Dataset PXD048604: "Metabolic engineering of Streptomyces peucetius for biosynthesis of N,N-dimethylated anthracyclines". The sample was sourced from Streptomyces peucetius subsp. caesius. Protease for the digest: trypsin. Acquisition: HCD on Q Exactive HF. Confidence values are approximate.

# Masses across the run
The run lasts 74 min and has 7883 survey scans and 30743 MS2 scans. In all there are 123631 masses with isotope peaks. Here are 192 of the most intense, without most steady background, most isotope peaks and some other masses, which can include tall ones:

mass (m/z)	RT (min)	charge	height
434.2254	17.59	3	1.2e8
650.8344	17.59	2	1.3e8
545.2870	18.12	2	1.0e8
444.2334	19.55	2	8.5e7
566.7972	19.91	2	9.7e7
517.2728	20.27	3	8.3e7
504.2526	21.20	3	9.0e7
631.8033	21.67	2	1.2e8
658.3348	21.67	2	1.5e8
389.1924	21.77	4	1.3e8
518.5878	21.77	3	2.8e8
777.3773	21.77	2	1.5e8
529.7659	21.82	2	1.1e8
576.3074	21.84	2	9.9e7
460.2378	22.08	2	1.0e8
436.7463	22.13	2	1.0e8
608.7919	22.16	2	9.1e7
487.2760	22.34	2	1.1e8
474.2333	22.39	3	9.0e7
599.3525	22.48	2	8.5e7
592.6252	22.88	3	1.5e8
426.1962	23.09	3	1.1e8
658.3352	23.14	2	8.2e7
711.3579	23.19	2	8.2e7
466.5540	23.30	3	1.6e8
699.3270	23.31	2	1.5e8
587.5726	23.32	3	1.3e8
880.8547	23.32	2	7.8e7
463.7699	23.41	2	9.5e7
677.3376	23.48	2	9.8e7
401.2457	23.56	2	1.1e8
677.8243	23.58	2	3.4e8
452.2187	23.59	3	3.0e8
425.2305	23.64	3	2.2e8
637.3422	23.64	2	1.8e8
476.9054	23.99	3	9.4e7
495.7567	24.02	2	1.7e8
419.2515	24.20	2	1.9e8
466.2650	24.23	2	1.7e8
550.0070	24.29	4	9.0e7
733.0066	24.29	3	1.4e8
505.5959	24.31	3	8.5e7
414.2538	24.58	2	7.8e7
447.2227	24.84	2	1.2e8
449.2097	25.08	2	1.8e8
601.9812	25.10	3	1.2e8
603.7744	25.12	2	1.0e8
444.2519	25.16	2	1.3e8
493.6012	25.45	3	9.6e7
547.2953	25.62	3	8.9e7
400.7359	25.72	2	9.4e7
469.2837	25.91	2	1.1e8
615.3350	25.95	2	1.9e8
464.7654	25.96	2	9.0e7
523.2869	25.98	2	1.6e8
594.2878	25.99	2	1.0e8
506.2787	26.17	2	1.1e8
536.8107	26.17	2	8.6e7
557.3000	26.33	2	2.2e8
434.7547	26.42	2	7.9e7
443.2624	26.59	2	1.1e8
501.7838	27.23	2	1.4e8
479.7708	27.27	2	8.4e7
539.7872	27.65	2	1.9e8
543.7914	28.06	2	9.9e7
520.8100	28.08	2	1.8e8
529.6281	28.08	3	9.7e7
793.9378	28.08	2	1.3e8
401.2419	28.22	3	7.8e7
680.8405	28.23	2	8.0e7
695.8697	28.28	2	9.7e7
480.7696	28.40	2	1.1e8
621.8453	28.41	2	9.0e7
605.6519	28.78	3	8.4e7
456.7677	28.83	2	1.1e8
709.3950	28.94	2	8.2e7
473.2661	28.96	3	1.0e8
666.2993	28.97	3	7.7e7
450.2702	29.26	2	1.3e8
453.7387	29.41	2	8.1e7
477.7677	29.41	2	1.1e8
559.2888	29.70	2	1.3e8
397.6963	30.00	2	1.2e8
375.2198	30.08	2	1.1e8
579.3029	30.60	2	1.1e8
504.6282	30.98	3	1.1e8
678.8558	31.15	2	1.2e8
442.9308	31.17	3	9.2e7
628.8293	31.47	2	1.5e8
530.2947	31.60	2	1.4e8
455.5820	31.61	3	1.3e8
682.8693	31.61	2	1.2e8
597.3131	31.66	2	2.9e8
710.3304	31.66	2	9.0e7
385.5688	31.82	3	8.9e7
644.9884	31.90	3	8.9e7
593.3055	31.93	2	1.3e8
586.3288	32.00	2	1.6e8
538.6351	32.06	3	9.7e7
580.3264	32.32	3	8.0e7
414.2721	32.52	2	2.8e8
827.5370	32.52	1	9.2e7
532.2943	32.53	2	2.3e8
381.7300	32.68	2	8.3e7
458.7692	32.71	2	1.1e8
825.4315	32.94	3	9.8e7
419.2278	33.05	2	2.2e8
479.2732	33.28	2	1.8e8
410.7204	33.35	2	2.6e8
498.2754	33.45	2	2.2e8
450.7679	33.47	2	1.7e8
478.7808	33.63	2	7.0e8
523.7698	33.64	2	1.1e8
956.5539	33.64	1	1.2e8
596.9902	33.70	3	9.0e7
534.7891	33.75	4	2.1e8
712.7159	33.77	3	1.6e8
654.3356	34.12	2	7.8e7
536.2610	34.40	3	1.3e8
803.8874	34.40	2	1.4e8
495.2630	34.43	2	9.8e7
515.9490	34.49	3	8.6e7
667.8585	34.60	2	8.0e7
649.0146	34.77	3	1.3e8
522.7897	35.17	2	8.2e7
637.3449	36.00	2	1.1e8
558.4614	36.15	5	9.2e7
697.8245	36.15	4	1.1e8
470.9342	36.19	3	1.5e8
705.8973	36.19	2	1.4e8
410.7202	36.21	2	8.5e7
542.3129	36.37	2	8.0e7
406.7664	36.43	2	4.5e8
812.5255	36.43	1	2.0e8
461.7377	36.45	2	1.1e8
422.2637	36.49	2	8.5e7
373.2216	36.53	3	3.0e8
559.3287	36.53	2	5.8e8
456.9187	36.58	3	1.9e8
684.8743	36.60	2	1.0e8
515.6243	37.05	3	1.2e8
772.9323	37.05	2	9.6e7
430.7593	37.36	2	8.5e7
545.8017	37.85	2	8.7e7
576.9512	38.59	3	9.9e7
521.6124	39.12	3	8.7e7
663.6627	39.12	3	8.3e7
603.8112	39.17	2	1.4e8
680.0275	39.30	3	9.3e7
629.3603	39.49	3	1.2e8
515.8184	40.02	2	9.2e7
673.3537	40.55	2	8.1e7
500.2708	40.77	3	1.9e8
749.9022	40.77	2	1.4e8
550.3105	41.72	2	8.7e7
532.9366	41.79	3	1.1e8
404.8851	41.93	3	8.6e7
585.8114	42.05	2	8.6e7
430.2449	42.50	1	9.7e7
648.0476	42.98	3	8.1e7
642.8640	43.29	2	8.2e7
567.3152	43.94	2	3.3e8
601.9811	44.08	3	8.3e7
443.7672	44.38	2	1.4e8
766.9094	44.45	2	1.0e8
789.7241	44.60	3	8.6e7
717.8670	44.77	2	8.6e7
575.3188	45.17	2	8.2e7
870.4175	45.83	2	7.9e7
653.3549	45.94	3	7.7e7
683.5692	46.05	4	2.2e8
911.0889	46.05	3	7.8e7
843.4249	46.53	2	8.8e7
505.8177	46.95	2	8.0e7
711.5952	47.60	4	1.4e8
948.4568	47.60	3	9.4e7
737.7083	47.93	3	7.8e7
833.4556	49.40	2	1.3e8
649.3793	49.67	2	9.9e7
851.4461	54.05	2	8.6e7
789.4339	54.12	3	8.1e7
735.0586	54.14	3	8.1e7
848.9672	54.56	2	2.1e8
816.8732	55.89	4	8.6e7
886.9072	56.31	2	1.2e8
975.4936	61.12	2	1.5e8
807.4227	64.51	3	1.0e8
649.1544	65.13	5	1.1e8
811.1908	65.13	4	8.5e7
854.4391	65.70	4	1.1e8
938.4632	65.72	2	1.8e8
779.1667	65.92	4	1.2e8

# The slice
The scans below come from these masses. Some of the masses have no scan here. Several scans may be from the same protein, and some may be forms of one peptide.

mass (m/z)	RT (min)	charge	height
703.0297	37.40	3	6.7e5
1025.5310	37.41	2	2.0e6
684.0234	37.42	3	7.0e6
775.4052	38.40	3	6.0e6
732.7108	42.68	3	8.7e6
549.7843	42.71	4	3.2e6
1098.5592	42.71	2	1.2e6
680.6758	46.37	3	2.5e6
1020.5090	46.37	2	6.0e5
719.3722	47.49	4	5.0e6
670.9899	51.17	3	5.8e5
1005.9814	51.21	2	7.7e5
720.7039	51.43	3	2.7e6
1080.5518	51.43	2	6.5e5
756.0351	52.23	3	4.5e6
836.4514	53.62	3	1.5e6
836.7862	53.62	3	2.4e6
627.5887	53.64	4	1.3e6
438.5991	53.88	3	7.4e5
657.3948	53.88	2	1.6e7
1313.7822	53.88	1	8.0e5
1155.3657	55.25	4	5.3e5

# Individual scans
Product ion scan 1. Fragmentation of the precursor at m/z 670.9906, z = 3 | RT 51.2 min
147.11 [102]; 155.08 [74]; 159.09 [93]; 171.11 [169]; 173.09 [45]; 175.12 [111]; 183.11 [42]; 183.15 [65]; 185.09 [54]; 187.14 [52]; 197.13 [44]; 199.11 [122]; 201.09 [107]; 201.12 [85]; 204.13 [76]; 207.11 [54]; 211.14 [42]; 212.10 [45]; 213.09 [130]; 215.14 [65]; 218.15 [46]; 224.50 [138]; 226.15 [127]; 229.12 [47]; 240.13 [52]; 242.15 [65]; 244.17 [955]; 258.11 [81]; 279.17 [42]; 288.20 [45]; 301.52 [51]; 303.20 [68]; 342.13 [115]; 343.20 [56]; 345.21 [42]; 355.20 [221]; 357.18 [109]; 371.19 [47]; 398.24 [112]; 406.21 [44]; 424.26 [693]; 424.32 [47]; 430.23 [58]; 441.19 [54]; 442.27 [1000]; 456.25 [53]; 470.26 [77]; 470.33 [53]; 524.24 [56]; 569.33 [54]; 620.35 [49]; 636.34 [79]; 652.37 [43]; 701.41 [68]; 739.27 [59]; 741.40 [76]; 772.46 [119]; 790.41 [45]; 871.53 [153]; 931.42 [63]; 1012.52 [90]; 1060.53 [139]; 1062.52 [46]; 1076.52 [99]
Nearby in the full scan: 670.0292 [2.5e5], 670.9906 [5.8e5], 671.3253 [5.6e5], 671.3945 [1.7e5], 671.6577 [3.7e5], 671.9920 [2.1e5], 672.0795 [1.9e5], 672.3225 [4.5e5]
Peptide matches:
* AYM[Oxidation]DAGNLVPDEVTIGMAK	90%
From: Adenylate kinase (adk, A0ABY6IA72)
Matched peaks: y1 = 147.11, y2 = 218.15, y4 = 406.21, y6 = 620.35, y10 = 1060.53, b7 = 739.27, y2-NH3 = 201.12, y7-H2O = 701.41, a2 = 207.11
Probable co-eluting peptide: IGAEVVAGDILVGK (2+, m/z 670.89): b2 = 171.11, y2 = 204.13, b3 = 242.15, y3 = 303.20, b4 = 371.19, b5 = 470.26, b6 = 569.33, y8 = 772.46

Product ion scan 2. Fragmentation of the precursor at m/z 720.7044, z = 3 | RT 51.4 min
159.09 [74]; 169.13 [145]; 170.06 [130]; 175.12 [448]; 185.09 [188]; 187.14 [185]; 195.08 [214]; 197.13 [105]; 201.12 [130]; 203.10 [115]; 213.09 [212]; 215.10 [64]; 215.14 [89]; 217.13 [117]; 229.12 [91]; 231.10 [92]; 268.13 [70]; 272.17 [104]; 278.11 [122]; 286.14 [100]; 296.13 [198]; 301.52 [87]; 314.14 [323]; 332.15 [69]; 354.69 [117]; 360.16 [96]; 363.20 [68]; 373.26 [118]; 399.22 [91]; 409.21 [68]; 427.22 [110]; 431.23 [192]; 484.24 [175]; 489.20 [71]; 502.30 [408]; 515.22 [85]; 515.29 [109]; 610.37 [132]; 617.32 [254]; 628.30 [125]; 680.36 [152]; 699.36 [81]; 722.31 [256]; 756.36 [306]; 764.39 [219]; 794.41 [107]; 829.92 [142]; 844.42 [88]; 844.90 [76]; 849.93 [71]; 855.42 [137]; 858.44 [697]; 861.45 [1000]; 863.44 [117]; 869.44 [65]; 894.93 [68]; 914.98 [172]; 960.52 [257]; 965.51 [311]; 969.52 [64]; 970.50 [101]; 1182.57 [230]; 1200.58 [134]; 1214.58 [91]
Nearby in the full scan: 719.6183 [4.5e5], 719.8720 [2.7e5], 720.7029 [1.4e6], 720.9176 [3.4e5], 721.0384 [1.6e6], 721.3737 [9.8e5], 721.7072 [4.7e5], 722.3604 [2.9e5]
Peptide matches:
* ETTLGALDRQDVPFDEVVR	99%
Matched peaks: y1 = 175.12, y3 = 373.26, y4 = 502.30, y5 = 617.32, y6 = 764.39, y7 = 861.45, y7++ = 431.23, y8 = 960.52, y11++ = 680.36, y13++ = 794.41, y15++ = 858.44, y16++ = 914.98, y17++ = 965.51, b2 = 231.10, b3 = 332.15, b11 = 1200.58, y7-NH3 = 844.42, y15-NH3++ = 849.93, b2-H2O = 213.09, b3-H2O = 314.14, b4-H2O = 427.22, b5-H2O = 484.24, b11-H2O = 1182.57, a2 = 203.10, VP-CO internal = 169.13, TL-CO internal = 187.14, VP internal = 197.13, LD-CO internal = 201.12, DV internal = 215.10, TL internal = 215.14, LD internal = 229.12, PFD internal = 360.16, PFDE internal = 489.20, DRQD internal = 515.22

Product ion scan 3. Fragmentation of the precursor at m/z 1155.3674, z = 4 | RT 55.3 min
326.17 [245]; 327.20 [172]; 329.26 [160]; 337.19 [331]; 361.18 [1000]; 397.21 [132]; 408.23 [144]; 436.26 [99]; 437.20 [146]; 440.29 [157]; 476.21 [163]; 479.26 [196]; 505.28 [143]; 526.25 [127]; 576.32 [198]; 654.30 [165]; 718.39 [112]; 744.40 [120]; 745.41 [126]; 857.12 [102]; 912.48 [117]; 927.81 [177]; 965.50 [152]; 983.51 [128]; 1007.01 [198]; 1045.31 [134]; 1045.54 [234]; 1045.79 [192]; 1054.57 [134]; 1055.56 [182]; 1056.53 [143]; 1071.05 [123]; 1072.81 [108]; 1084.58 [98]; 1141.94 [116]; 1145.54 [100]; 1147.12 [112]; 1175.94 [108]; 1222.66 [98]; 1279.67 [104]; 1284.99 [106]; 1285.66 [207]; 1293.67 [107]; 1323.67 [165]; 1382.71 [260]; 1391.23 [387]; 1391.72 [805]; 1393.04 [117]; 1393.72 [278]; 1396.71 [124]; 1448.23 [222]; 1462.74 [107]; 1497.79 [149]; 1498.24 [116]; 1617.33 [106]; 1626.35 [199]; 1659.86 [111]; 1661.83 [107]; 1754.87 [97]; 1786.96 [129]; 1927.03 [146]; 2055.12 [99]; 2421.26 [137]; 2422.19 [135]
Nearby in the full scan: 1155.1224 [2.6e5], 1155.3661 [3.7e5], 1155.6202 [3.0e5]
Peptide matches: unidentified

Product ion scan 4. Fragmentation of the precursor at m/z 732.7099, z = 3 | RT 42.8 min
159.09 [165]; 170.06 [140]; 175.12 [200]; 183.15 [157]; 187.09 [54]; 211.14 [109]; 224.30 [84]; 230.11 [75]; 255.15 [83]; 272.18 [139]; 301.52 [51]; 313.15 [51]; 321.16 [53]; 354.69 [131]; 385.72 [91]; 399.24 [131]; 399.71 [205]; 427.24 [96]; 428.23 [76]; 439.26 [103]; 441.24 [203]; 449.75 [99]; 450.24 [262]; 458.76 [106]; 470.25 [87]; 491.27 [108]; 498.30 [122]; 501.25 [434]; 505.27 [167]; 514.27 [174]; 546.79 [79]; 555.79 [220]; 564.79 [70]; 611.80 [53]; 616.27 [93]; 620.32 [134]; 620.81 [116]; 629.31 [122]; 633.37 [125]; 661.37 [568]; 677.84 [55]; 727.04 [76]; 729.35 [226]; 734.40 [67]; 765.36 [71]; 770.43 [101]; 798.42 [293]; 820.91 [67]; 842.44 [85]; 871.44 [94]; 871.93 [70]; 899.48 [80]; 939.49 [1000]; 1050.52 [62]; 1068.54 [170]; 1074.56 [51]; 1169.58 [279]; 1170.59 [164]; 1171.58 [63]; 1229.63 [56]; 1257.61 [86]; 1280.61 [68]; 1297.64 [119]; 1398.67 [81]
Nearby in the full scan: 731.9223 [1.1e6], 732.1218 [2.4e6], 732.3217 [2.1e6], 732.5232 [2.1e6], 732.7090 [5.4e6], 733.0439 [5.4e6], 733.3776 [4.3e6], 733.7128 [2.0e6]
Peptide matches:
* RLEVYHTQTEPIIDYYR	99%
From: Adenylate kinase (adk, A0ABY6IA72)
Matched peaks: y1 = 175.12, y3 = 501.25, y4 = 616.27, y5 = 729.35, y6 = 842.44, y7 = 939.49, y7++ = 470.25, y8 = 1068.54, y9 = 1169.58, y10 = 1297.64, y11 = 1398.67, b3 = 399.24, b4 = 498.30, b5 = 661.37, b6 = 798.42, b6++ = 399.71, b7 = 899.48, b7++ = 450.24, b8++ = 514.27, b9++ = 564.79, b10 = 1257.61, b10++ = 629.31, b11++ = 677.84, y2-NH3 = 321.16, y8-H2O = 1050.52, y10-NH3 = 1280.61, b7-H2O++ = 441.24, b8-H2O++ = 505.27, b9-H2O++ = 555.79, b10-H2O++ = 620.32, b10-NH3++ = 620.81, a5 = 633.37, a6 = 770.43, a10 = 1229.63, prec-NH3+++ = 727.04, PI-CO internal = 183.15, PI internal = 211.14, TQ internal = 230.11, PIID internal = 439.26

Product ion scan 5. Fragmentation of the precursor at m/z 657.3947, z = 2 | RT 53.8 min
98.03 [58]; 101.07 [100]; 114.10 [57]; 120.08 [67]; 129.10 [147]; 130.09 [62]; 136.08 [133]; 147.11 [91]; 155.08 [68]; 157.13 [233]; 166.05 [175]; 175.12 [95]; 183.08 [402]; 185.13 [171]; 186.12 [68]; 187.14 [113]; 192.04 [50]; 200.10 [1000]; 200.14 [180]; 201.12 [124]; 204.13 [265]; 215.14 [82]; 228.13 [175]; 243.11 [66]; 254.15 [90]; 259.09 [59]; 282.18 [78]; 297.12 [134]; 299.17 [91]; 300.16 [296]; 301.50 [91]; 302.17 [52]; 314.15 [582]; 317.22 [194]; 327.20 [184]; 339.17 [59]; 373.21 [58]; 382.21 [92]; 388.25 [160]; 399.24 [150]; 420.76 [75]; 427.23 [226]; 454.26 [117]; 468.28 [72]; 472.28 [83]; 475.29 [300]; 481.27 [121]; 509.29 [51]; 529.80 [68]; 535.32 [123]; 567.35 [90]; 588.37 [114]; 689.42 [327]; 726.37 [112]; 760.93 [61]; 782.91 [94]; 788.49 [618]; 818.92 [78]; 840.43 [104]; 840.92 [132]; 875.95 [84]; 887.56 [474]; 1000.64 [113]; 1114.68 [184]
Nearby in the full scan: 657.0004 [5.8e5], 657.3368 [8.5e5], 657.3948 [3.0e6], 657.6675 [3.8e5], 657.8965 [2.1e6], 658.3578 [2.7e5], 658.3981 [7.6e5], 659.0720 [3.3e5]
Peptide matches:
* AQNLVVTISALGK	99%
From: Adenylate kinase (adk, A0ABY6IA72)
Matched peaks: y1 = 147.11, y2 = 204.13, y3 = 317.22, y4 = 388.25, y5 = 475.29, y6 = 588.37, y7 = 689.42, y8 = 788.49, y9 = 887.56, y10 = 1000.64, y11 = 1114.68, b2 = 200.10, b3 = 314.15, b4 = 427.23, y1-H2O = 129.10, y1-NH3 = 130.09, y2-H2O = 186.12, b2-NH3 = 183.08, b3-NH3 = 297.12, a4 = 399.24, AL-CO internal = 157.13, AL internal = 185.13, TI-CO internal = 187.14, NL-CO internal = 200.14, VT internal = 201.12, TI internal = 215.14, NL internal = 228.13, QN internal = 243.11, TIS internal = 302.17, NLV internal = 327.20, TISA internal = 373.21, immonium Q = 101.07

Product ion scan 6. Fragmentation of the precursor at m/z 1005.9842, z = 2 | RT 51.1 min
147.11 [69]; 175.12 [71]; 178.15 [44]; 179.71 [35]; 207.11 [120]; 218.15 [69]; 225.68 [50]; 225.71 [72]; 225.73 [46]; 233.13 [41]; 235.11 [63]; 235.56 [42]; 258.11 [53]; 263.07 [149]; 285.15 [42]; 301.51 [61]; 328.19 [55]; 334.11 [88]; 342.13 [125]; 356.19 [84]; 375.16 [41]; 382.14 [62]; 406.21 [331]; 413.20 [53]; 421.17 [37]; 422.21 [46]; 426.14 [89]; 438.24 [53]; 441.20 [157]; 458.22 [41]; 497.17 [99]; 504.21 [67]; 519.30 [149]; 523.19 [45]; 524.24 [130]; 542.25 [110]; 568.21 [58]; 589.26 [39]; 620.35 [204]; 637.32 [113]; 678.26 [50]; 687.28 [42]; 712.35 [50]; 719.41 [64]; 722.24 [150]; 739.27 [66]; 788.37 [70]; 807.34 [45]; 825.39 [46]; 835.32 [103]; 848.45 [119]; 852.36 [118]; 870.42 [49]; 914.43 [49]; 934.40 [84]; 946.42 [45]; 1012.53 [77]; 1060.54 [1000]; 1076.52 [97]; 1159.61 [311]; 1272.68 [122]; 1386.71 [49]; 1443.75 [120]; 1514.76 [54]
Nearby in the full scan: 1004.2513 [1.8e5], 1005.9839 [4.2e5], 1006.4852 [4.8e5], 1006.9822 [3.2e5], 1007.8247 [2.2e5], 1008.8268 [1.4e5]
Same neutral mass as scan 1, at another charge and at about the same time. Shared peaks include that scan's b7, y1, y2, y4, y6 and y10.
Peptide matches:
* AYM[Oxidation]DAGNLVPDEVTIGMAK	99%
From: Adenylate kinase (adk, A0ABY6IA72)
Matched peaks: y1 = 147.11, y2 = 218.15, y4 = 406.21, y5 = 519.30, y6 = 620.35, y7 = 719.41, y8 = 848.45, y10 = 1060.54, y11 = 1159.61, y12 = 1272.68, y14 = 1443.75, b2 = 235.11, b3 = 382.14, b4 = 497.17, b5 = 568.21, b7 = 739.27, b8 = 852.36, b5-CH4SO = 504.21, b7-NH3 = 722.24, b8-NH3 = 835.32, b9-NH3 = 934.40, a2 = 207.11, M[Oxidation]D internal = 263.07, GNL internal = 285.15, M[Oxidation]DA internal = 334.11, PDE internal = 342.13, AGNL internal = 356.19, YM[Oxidation]D internal = 426.14, VPDE internal = 441.20, PDEVT internal = 542.25

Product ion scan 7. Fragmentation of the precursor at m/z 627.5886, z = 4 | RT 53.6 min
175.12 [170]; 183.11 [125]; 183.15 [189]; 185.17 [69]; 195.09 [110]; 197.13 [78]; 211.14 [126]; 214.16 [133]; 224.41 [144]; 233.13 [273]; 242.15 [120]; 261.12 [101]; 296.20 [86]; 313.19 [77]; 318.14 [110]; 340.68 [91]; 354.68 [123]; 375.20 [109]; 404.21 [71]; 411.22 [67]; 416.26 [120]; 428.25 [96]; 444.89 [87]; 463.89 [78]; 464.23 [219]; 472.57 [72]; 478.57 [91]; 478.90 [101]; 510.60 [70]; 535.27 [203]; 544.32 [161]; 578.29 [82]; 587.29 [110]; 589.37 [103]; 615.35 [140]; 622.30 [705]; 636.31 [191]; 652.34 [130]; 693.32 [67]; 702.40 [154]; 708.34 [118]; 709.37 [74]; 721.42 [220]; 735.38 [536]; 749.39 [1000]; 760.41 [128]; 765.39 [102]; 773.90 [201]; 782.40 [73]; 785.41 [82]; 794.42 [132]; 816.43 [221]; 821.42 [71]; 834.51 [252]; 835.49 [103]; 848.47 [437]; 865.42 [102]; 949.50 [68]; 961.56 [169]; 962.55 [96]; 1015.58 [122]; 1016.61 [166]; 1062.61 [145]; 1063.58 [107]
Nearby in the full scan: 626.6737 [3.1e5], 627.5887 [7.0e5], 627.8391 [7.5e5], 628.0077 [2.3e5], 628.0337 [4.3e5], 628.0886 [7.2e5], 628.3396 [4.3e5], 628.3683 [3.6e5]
Peptide matches:
* LPYGPVGHVAYGPHTLLLSATMGR	90%
Matched peaks: y1 = 175.12, y4 = 464.23, y5 = 535.27, y6 = 622.30, y7 = 735.38, y8 = 848.47, y9 = 961.56, y10 = 1062.61, y15++ = 794.42, b2 = 211.14, b8 = 821.42, b8++ = 411.22, b15++ = 773.90, y15-H2O++ = 785.41, a2 = 183.15, PYG internal = 318.14

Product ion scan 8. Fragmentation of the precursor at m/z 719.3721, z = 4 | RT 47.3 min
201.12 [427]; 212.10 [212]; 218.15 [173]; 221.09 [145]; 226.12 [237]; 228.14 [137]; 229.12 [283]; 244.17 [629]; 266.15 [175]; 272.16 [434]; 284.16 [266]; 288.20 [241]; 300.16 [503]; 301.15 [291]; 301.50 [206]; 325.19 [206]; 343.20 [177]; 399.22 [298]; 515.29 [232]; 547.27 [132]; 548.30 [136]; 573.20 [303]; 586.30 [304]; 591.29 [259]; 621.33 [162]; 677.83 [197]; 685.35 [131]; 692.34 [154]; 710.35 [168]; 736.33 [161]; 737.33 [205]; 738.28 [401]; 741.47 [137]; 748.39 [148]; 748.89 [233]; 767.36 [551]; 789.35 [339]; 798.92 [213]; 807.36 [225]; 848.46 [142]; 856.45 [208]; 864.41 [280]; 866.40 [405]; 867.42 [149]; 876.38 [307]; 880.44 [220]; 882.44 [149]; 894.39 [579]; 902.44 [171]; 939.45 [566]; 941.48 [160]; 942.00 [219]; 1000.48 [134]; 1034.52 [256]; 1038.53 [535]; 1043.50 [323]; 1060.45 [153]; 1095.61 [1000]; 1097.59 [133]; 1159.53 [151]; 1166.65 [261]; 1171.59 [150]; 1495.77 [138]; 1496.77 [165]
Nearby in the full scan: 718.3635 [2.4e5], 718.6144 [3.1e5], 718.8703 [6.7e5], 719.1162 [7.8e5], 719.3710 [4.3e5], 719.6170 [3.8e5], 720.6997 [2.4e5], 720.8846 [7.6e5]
Peptide matches: not identified

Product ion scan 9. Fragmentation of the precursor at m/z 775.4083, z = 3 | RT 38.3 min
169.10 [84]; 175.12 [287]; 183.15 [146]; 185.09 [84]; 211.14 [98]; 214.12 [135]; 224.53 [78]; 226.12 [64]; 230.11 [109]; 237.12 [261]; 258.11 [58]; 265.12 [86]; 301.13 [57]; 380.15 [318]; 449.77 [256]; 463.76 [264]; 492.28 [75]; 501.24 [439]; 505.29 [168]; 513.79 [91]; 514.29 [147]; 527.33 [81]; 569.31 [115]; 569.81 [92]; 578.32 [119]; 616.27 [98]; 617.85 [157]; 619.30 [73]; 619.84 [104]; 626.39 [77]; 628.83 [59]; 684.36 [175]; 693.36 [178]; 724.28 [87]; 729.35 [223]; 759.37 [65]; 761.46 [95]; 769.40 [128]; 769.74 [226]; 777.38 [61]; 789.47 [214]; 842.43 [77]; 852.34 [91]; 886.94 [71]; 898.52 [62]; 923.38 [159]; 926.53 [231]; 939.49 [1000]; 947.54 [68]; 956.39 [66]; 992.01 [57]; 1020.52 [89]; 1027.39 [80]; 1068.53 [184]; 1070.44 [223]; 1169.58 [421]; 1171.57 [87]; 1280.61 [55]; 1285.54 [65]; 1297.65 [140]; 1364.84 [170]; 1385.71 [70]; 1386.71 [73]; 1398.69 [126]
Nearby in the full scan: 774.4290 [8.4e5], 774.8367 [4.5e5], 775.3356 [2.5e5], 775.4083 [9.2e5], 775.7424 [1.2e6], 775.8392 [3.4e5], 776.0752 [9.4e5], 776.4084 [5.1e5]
Compared with scan 4, this peptide measures about 128.10 Da heavier. The peaks in common include that scan's y4, y5, y6, y7, y8, y9, y10 and y11. Shifted by that mass, divided by the ion's charge: scan 4's b3 to 527.33 (b4 here), b4 to 626.39 (b5 here), b5 to 789.47 (b6 here), b6 to 926.53 (b7 here), b6++ to 463.76 (b7++ here).
Peptide matches:
* KRLEVYHTQTEPIIDYYR	99%
From: Adenylate kinase (adk, A0ABY6IA72)
Matched peaks: y1 = 175.12, y3 = 501.24, y4 = 616.27, y5 = 729.35, y6 = 842.43, y7 = 939.49, y8 = 1068.53, y9 = 1169.58, y10 = 1297.65, y11 = 1398.69, y16++ = 1020.52, b4 = 527.33, b5 = 626.39, b6 = 789.47, b7 = 926.53, b7++ = 463.76, b8++ = 514.29, b9++ = 578.32, b10++ = 628.83, b11 = 1385.71, b11++ = 693.36, y10-NH3 = 1280.61, y12-H2O++ = 759.37, b8-H2O++ = 505.29, b9-H2O++ = 569.31, b9-NH3++ = 569.81, b10-H2O++ = 619.84, b11-H2O++ = 684.36, a6 = 761.46, prec-H2O+++ = 769.40, prec-NH3+++ = 769.74, PI-CO internal = 183.15, PI internal = 211.14, TQ internal = 230.11, YH internal = 301.13, b11 13C = 1386.71

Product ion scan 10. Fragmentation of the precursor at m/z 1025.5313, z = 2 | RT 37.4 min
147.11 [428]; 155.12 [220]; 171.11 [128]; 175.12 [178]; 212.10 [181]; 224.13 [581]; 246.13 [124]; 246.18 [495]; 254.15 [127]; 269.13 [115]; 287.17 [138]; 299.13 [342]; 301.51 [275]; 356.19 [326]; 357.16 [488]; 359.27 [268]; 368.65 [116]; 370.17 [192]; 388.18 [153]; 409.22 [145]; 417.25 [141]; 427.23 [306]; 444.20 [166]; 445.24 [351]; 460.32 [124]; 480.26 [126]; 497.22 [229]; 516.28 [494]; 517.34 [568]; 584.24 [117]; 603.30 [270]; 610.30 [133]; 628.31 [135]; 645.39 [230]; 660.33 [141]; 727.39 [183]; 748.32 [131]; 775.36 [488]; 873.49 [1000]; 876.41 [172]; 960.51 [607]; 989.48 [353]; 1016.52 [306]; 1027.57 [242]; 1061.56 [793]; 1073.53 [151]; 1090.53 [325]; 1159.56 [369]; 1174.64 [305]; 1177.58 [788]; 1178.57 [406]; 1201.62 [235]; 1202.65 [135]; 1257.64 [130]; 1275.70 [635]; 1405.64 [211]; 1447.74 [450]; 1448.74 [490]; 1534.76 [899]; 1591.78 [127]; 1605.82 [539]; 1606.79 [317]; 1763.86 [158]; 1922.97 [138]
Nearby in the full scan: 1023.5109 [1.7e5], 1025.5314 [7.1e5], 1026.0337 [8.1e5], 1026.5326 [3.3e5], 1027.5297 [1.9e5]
Peptide matches:
* KSASAASGDTLTSPMQGTIVK	99%
Matched peaks: y1 = 147.11, y2 = 246.18, y3 = 359.27, y4 = 460.32, y5 = 517.34, y6 = 645.39, y8 = 873.49, y9 = 960.51, y10 = 1061.56, y11 = 1174.64, y12 = 1275.70, y14 = 1447.74, y15 = 1534.76, y16 = 1605.82, y18 = 1763.86, b3 = 287.17, b5 = 445.24, b6 = 516.28, b7 = 603.30, b8 = 660.33, b9 = 775.36, b10 = 876.41, b11 = 989.48, b12 = 1090.53, b13 = 1177.58, b15 = 1405.64, b4-H2O = 356.19, b5-H2O = 427.23, b12-NH3 = 1073.53, b13-H2O = 1159.56, prec-H2O++ = 1016.52, PMQ internal = 357.16, PMQGTI internal = 628.31, y14 13C = 1448.74

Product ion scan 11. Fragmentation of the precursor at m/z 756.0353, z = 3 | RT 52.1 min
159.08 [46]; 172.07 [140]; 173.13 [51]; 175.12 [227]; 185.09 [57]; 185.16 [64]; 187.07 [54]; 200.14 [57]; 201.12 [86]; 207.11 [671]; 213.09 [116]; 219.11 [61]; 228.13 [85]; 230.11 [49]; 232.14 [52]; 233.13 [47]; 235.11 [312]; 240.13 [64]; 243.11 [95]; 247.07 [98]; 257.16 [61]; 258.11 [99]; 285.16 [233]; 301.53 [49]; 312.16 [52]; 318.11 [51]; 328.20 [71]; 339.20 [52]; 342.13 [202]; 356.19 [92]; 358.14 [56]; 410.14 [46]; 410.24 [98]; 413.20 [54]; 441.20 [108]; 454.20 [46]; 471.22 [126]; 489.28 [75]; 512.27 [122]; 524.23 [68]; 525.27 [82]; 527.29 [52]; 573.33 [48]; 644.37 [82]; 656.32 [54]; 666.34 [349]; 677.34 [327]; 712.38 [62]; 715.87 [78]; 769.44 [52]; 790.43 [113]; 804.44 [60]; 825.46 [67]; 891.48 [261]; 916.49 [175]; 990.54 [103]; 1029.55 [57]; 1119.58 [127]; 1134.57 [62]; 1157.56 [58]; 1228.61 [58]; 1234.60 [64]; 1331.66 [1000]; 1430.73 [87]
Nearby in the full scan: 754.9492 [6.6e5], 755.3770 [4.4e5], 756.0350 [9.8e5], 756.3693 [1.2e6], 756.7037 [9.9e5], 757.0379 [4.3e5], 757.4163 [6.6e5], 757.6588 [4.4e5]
Peptide matches:
* AYMDAGNLVPDEVTIGMAKDR	99%
From: Adenylate kinase (adk, A0ABY6IA72)
Matched peaks: y1 = 175.12, y4 = 489.28, y6 = 677.34, y7 = 790.43, y8 = 891.48, y9 = 990.54, y10 = 1119.58, y11 = 1234.60, y12 = 1331.66, y12++ = 666.34, y13 = 1430.73, y13++ = 715.87, b2 = 235.11, a2 = 207.11, DA-CO internal = 159.08, GN internal = 172.07, VT-CO internal = 173.13, PD-CO internal = 185.09, DA internal = 187.07, AK internal = 200.14, VT internal = 201.12, PD internal = 213.09, NL internal = 228.13, AGN internal = 243.11, MD internal = 247.07, GNL internal = 285.16, VPD internal = 312.16, MDA internal = 318.11, PDE internal = 342.13, AGNL internal = 356.19, DAGN internal = 358.14, YMD internal = 410.14, VPDE internal = 441.20

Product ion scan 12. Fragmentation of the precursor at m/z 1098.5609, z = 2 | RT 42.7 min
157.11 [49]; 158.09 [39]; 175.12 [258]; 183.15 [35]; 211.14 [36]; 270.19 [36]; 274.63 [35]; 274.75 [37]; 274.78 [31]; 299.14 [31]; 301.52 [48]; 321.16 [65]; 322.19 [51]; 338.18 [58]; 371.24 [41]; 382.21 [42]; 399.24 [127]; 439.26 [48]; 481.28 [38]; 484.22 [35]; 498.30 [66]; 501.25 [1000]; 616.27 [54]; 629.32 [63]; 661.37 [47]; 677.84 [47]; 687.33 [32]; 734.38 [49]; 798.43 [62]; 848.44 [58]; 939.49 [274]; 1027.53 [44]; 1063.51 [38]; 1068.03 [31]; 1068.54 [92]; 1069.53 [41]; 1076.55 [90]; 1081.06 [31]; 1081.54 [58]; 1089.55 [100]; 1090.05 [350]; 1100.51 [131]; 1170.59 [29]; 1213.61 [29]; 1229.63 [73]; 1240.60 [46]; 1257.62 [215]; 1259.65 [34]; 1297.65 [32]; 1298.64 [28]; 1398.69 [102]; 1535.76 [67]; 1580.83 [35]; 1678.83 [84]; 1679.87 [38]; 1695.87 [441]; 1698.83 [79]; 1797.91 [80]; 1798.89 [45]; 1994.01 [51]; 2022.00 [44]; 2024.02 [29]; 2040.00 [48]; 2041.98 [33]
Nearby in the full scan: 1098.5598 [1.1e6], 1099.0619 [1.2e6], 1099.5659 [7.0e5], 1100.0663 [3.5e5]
The same neutral mass as scan 4, at another charge and at about the same time. The peaks in common include that scan's b11++, y1, y3, y4, y7, y8, y10 and y11.
Peptide matches:
* RLEVYHTQTEPIIDYYR	99%
From: Adenylate kinase (adk, A0ABY6IA72)
Matched peaks: y1 = 175.12, y2 = 338.18, y3 = 501.25, y4 = 616.27, y7 = 939.49, y8 = 1068.54, y10 = 1297.65, y11 = 1398.69, y12 = 1535.76, y16 = 2040.00, b2 = 270.19, b3 = 399.24, b4 = 498.30, b5 = 661.37, b6 = 798.43, b8 = 1027.53, b10 = 1257.62, b10++ = 629.32, b11++ = 677.84, b12++ = 734.38, b14 = 1695.87, b14++ = 848.44, b16 = 2022.00, y1-H2O = 157.11, y1-NH3 = 158.09, y2-NH3 = 321.16, y3-NH3 = 484.22, b3-NH3 = 382.21, b4-NH3 = 481.28, b10-NH3 = 1240.60, b14-NH3 = 1678.83, a3 = 371.24, a10 = 1229.63, a16 = 1994.01, prec-H2O++ = 1089.55, prec-NH3++ = 1090.05, PI-CO internal = 183.15, PI internal = 211.14, PIID internal = 439.26

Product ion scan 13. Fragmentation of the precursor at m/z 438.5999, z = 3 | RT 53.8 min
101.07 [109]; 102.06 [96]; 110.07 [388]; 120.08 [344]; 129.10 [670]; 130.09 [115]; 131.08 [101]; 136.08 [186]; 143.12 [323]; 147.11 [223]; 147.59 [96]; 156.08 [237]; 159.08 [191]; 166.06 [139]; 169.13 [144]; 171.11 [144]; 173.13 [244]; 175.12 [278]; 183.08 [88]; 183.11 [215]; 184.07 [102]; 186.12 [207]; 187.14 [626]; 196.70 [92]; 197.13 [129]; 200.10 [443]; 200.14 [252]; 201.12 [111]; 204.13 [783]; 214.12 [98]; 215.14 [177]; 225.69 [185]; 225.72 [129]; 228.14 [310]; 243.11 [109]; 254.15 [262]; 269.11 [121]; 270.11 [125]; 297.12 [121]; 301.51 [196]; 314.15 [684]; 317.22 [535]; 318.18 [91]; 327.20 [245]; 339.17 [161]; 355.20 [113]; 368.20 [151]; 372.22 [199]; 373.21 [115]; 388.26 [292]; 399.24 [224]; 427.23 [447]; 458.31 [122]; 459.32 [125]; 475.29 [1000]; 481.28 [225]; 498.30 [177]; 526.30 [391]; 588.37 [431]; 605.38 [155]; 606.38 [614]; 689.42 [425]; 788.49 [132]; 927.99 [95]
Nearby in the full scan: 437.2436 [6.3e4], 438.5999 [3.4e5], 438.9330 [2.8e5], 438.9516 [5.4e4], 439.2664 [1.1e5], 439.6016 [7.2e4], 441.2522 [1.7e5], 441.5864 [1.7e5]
Same neutral mass as scan 5, at another charge and at about the same time. Shared peaks include that scan's y1, y2, y3, y4, y5, y6, y7 and y8.
Peptide matches:
* AQNLVVTISALGK	99%
From: Adenylate kinase (adk, A0ABY6IA72)
Matched peaks: y1 = 147.11, y2 = 204.13, y3 = 317.22, y4 = 388.26, y5 = 475.29, y6 = 588.37, y7 = 689.42, y8 = 788.49, b2 = 200.10, b3 = 314.15, b4 = 427.23, b5 = 526.30, y1-H2O = 129.10, y1-NH3 = 130.09, y2-H2O = 186.12, b2-NH3 = 183.08, b3-NH3 = 297.12, a4 = 399.24, a5 = 498.30, NLV internal = 327.20, TISA internal = 373.21, immonium Q = 101.07

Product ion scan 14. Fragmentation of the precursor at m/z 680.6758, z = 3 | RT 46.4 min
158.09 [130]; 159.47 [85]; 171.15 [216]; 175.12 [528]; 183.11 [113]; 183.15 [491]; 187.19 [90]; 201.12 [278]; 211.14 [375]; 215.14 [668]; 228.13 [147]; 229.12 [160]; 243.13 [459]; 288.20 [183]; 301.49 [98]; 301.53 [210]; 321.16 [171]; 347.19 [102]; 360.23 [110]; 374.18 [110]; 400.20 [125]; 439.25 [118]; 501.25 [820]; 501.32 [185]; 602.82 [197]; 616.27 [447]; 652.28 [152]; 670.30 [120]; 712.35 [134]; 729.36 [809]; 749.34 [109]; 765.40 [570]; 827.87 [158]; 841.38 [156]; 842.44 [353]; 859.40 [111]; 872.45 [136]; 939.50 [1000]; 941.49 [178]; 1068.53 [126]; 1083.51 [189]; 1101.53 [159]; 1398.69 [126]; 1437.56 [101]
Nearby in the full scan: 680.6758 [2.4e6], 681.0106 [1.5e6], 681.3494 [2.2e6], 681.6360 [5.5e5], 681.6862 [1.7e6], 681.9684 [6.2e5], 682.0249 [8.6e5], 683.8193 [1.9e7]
Compared with scan 12, the neutral mass is about 156.10 Da lighter. Recurring here: that scan's y1, y3, y4, y7, y8 and y11. Moved by the same mass: scan 12's b3 to 243.13 (b2 here), b10 to 1101.53 (b9 here).
Peptide matches:
* LEVYHTQTEPIIDYYR	99%
From: Adenylate kinase (adk, A0ABY6IA72)
Matched peaks: y1 = 175.12, y3 = 501.25, y4 = 616.27, y5 = 729.36, y6 = 842.44, y7 = 939.50, y8 = 1068.53, y11 = 1398.69, b2 = 243.13, b9 = 1101.53, y1-NH3 = 158.09, y2-NH3 = 321.16, b9-H2O = 1083.51, a2 = 215.14, PI-CO internal = 183.15, EV-CO internal = 201.12, PI internal = 211.14, EV internal = 229.12, VYH internal = 400.20, PIID internal = 439.25

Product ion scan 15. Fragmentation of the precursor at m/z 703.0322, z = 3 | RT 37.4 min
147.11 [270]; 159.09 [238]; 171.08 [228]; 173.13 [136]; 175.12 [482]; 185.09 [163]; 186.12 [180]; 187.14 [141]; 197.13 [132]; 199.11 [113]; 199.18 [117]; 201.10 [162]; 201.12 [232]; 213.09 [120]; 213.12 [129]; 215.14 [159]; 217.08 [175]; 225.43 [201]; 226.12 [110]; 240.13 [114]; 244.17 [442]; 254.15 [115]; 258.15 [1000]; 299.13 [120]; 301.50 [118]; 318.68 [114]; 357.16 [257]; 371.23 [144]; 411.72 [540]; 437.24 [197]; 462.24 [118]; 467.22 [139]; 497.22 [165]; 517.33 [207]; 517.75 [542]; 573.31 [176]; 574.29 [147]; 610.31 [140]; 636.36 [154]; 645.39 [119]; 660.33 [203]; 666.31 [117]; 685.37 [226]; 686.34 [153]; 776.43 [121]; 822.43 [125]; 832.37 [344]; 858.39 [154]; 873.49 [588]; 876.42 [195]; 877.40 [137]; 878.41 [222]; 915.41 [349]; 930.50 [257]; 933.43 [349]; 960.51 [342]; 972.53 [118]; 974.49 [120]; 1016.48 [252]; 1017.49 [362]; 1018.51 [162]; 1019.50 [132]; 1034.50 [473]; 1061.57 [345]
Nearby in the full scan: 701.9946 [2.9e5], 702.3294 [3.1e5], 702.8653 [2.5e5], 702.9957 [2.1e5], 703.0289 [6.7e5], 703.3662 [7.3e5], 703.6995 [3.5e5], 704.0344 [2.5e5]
Relative to scan 10, this peptide measures about 57.03 Da heavier. Shared peaks include scan 10's y1, y5, y6, y8, y9 and y10. Moved by the same mass: scan 10's b6 to 573.31, b7 to 660.33, b9 to 832.37, b10 to 933.43.
Peptide matches:
* K[Carbamidomethyl]SASAASGDTLTSPMQGTIVK	60%
* [Carbamidomethyl]-KSASAASGDTLTSPMQGTIVK	25%
Localization is not certain.
Matched peaks (top candidate): y1 = 147.11, y5 = 517.33, y6 = 645.39, y7 = 776.43, y8 = 873.49, y8++ = 437.24, y9 = 960.51, y10 = 1061.57, b6 = 573.31, b7 = 660.33, b9 = 832.37, b10 = 933.43, b10++ = 467.22, b12++ = 574.29, b10-H2O = 915.41, PMQ internal = 357.16, GTIV internal = 371.23

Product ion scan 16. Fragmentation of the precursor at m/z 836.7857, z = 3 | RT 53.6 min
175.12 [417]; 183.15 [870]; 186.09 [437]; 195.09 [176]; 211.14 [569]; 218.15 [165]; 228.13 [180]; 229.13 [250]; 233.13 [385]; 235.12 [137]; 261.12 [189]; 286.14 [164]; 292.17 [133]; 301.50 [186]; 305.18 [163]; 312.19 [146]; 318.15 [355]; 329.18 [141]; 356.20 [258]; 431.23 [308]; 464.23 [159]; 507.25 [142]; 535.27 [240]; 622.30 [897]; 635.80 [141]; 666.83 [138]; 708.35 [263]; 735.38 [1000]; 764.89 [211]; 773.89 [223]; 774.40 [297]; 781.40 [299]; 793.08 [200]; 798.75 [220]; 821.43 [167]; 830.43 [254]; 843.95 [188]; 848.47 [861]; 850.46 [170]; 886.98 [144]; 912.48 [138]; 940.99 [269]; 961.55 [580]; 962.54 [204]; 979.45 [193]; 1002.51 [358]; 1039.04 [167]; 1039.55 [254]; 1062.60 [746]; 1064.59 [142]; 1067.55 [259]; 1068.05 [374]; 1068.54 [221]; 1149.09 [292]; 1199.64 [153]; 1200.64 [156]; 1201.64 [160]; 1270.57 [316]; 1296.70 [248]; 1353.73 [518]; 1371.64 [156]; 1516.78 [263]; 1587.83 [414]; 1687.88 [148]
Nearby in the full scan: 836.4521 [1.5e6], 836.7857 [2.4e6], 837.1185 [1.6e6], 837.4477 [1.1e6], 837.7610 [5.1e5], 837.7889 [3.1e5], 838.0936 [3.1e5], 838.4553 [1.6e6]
Peptide matches:
* LPYGPVGHVAYGPHTLLLSATMGR selected as M+1	99%
Matched peaks: y1 = 175.12, y4 = 464.23, y5 = 535.27, y6 = 622.30, y7 = 735.38, y8 = 848.47, y9 = 961.55, y10 = 1062.60, y11 = 1199.64, y12 = 1296.70, y13 = 1353.73, y14 = 1516.78, y15 = 1587.83, y16++ = 843.95, y17++ = 912.48, y18++ = 940.99, y21++ = 1067.55, y22++ = 1149.09, y23+++ = 798.75, b2 = 211.14, b4 = 431.23, b8 = 821.43, b15++ = 773.89, b16++ = 830.43, b17++ = 886.98, b3-H2O = 356.20, b15-H2O++ = 764.89, a2 = 183.15, GH internal = 195.09, PY-CO internal = 233.13, PH internal = 235.12, PY internal = 261.12, PYG internal = 318.15, b15++ 13C = 774.40, y21++ 13C = 1068.05, y11 13C = 1200.64, y11 13C2 = 1201.64

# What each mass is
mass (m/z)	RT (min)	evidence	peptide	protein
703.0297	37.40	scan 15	K[Carbamidomethyl]SASAASGDTLTSPMQGTIVK (site uncertain)	-
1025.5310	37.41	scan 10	KSASAASGDTLTSPMQGTIVK	-
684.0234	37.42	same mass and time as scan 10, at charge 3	KSASAASGDTLTSPMQGTIVK	-
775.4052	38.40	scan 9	KRLEVYHTQTEPIIDYYR	adk
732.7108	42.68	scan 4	RLEVYHTQTEPIIDYYR	adk
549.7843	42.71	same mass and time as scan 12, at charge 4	RLEVYHTQTEPIIDYYR	adk
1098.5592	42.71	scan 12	RLEVYHTQTEPIIDYYR	adk
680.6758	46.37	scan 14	LEVYHTQTEPIIDYYR	adk
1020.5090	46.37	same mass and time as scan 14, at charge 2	LEVYHTQTEPIIDYYR	adk
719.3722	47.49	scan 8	not assigned	-
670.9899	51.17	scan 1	AYM[Oxidation]DAGNLVPDEVTIGMAK	adk
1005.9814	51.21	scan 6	AYM[Oxidation]DAGNLVPDEVTIGMAK	adk
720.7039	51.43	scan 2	ETTLGALDRQDVPFDEVVR	-
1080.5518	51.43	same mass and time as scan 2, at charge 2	ETTLGALDRQDVPFDEVVR	-
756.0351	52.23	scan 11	AYMDAGNLVPDEVTIGMAKDR	adk
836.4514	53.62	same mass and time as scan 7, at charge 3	LPYGPVGHVAYGPHTLLLSATMGR	-
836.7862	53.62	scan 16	LPYGPVGHVAYGPHTLLLSATMGR selected as M+1	-
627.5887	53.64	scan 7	LPYGPVGHVAYGPHTLLLSATMGR	-
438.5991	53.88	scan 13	AQNLVVTISALGK	adk
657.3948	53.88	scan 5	AQNLVVTISALGK	adk
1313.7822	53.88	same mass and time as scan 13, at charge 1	AQNLVVTISALGK	adk
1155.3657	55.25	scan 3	not assigned	-

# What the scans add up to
- Scans 1, 4, 5, 6, 9, 11, 12, 13 and 14: 6 peptides of Adenylate kinase (adk, A0ABY6IA72). These scans cover residues 51-71 and 171-201 of its 221 residues.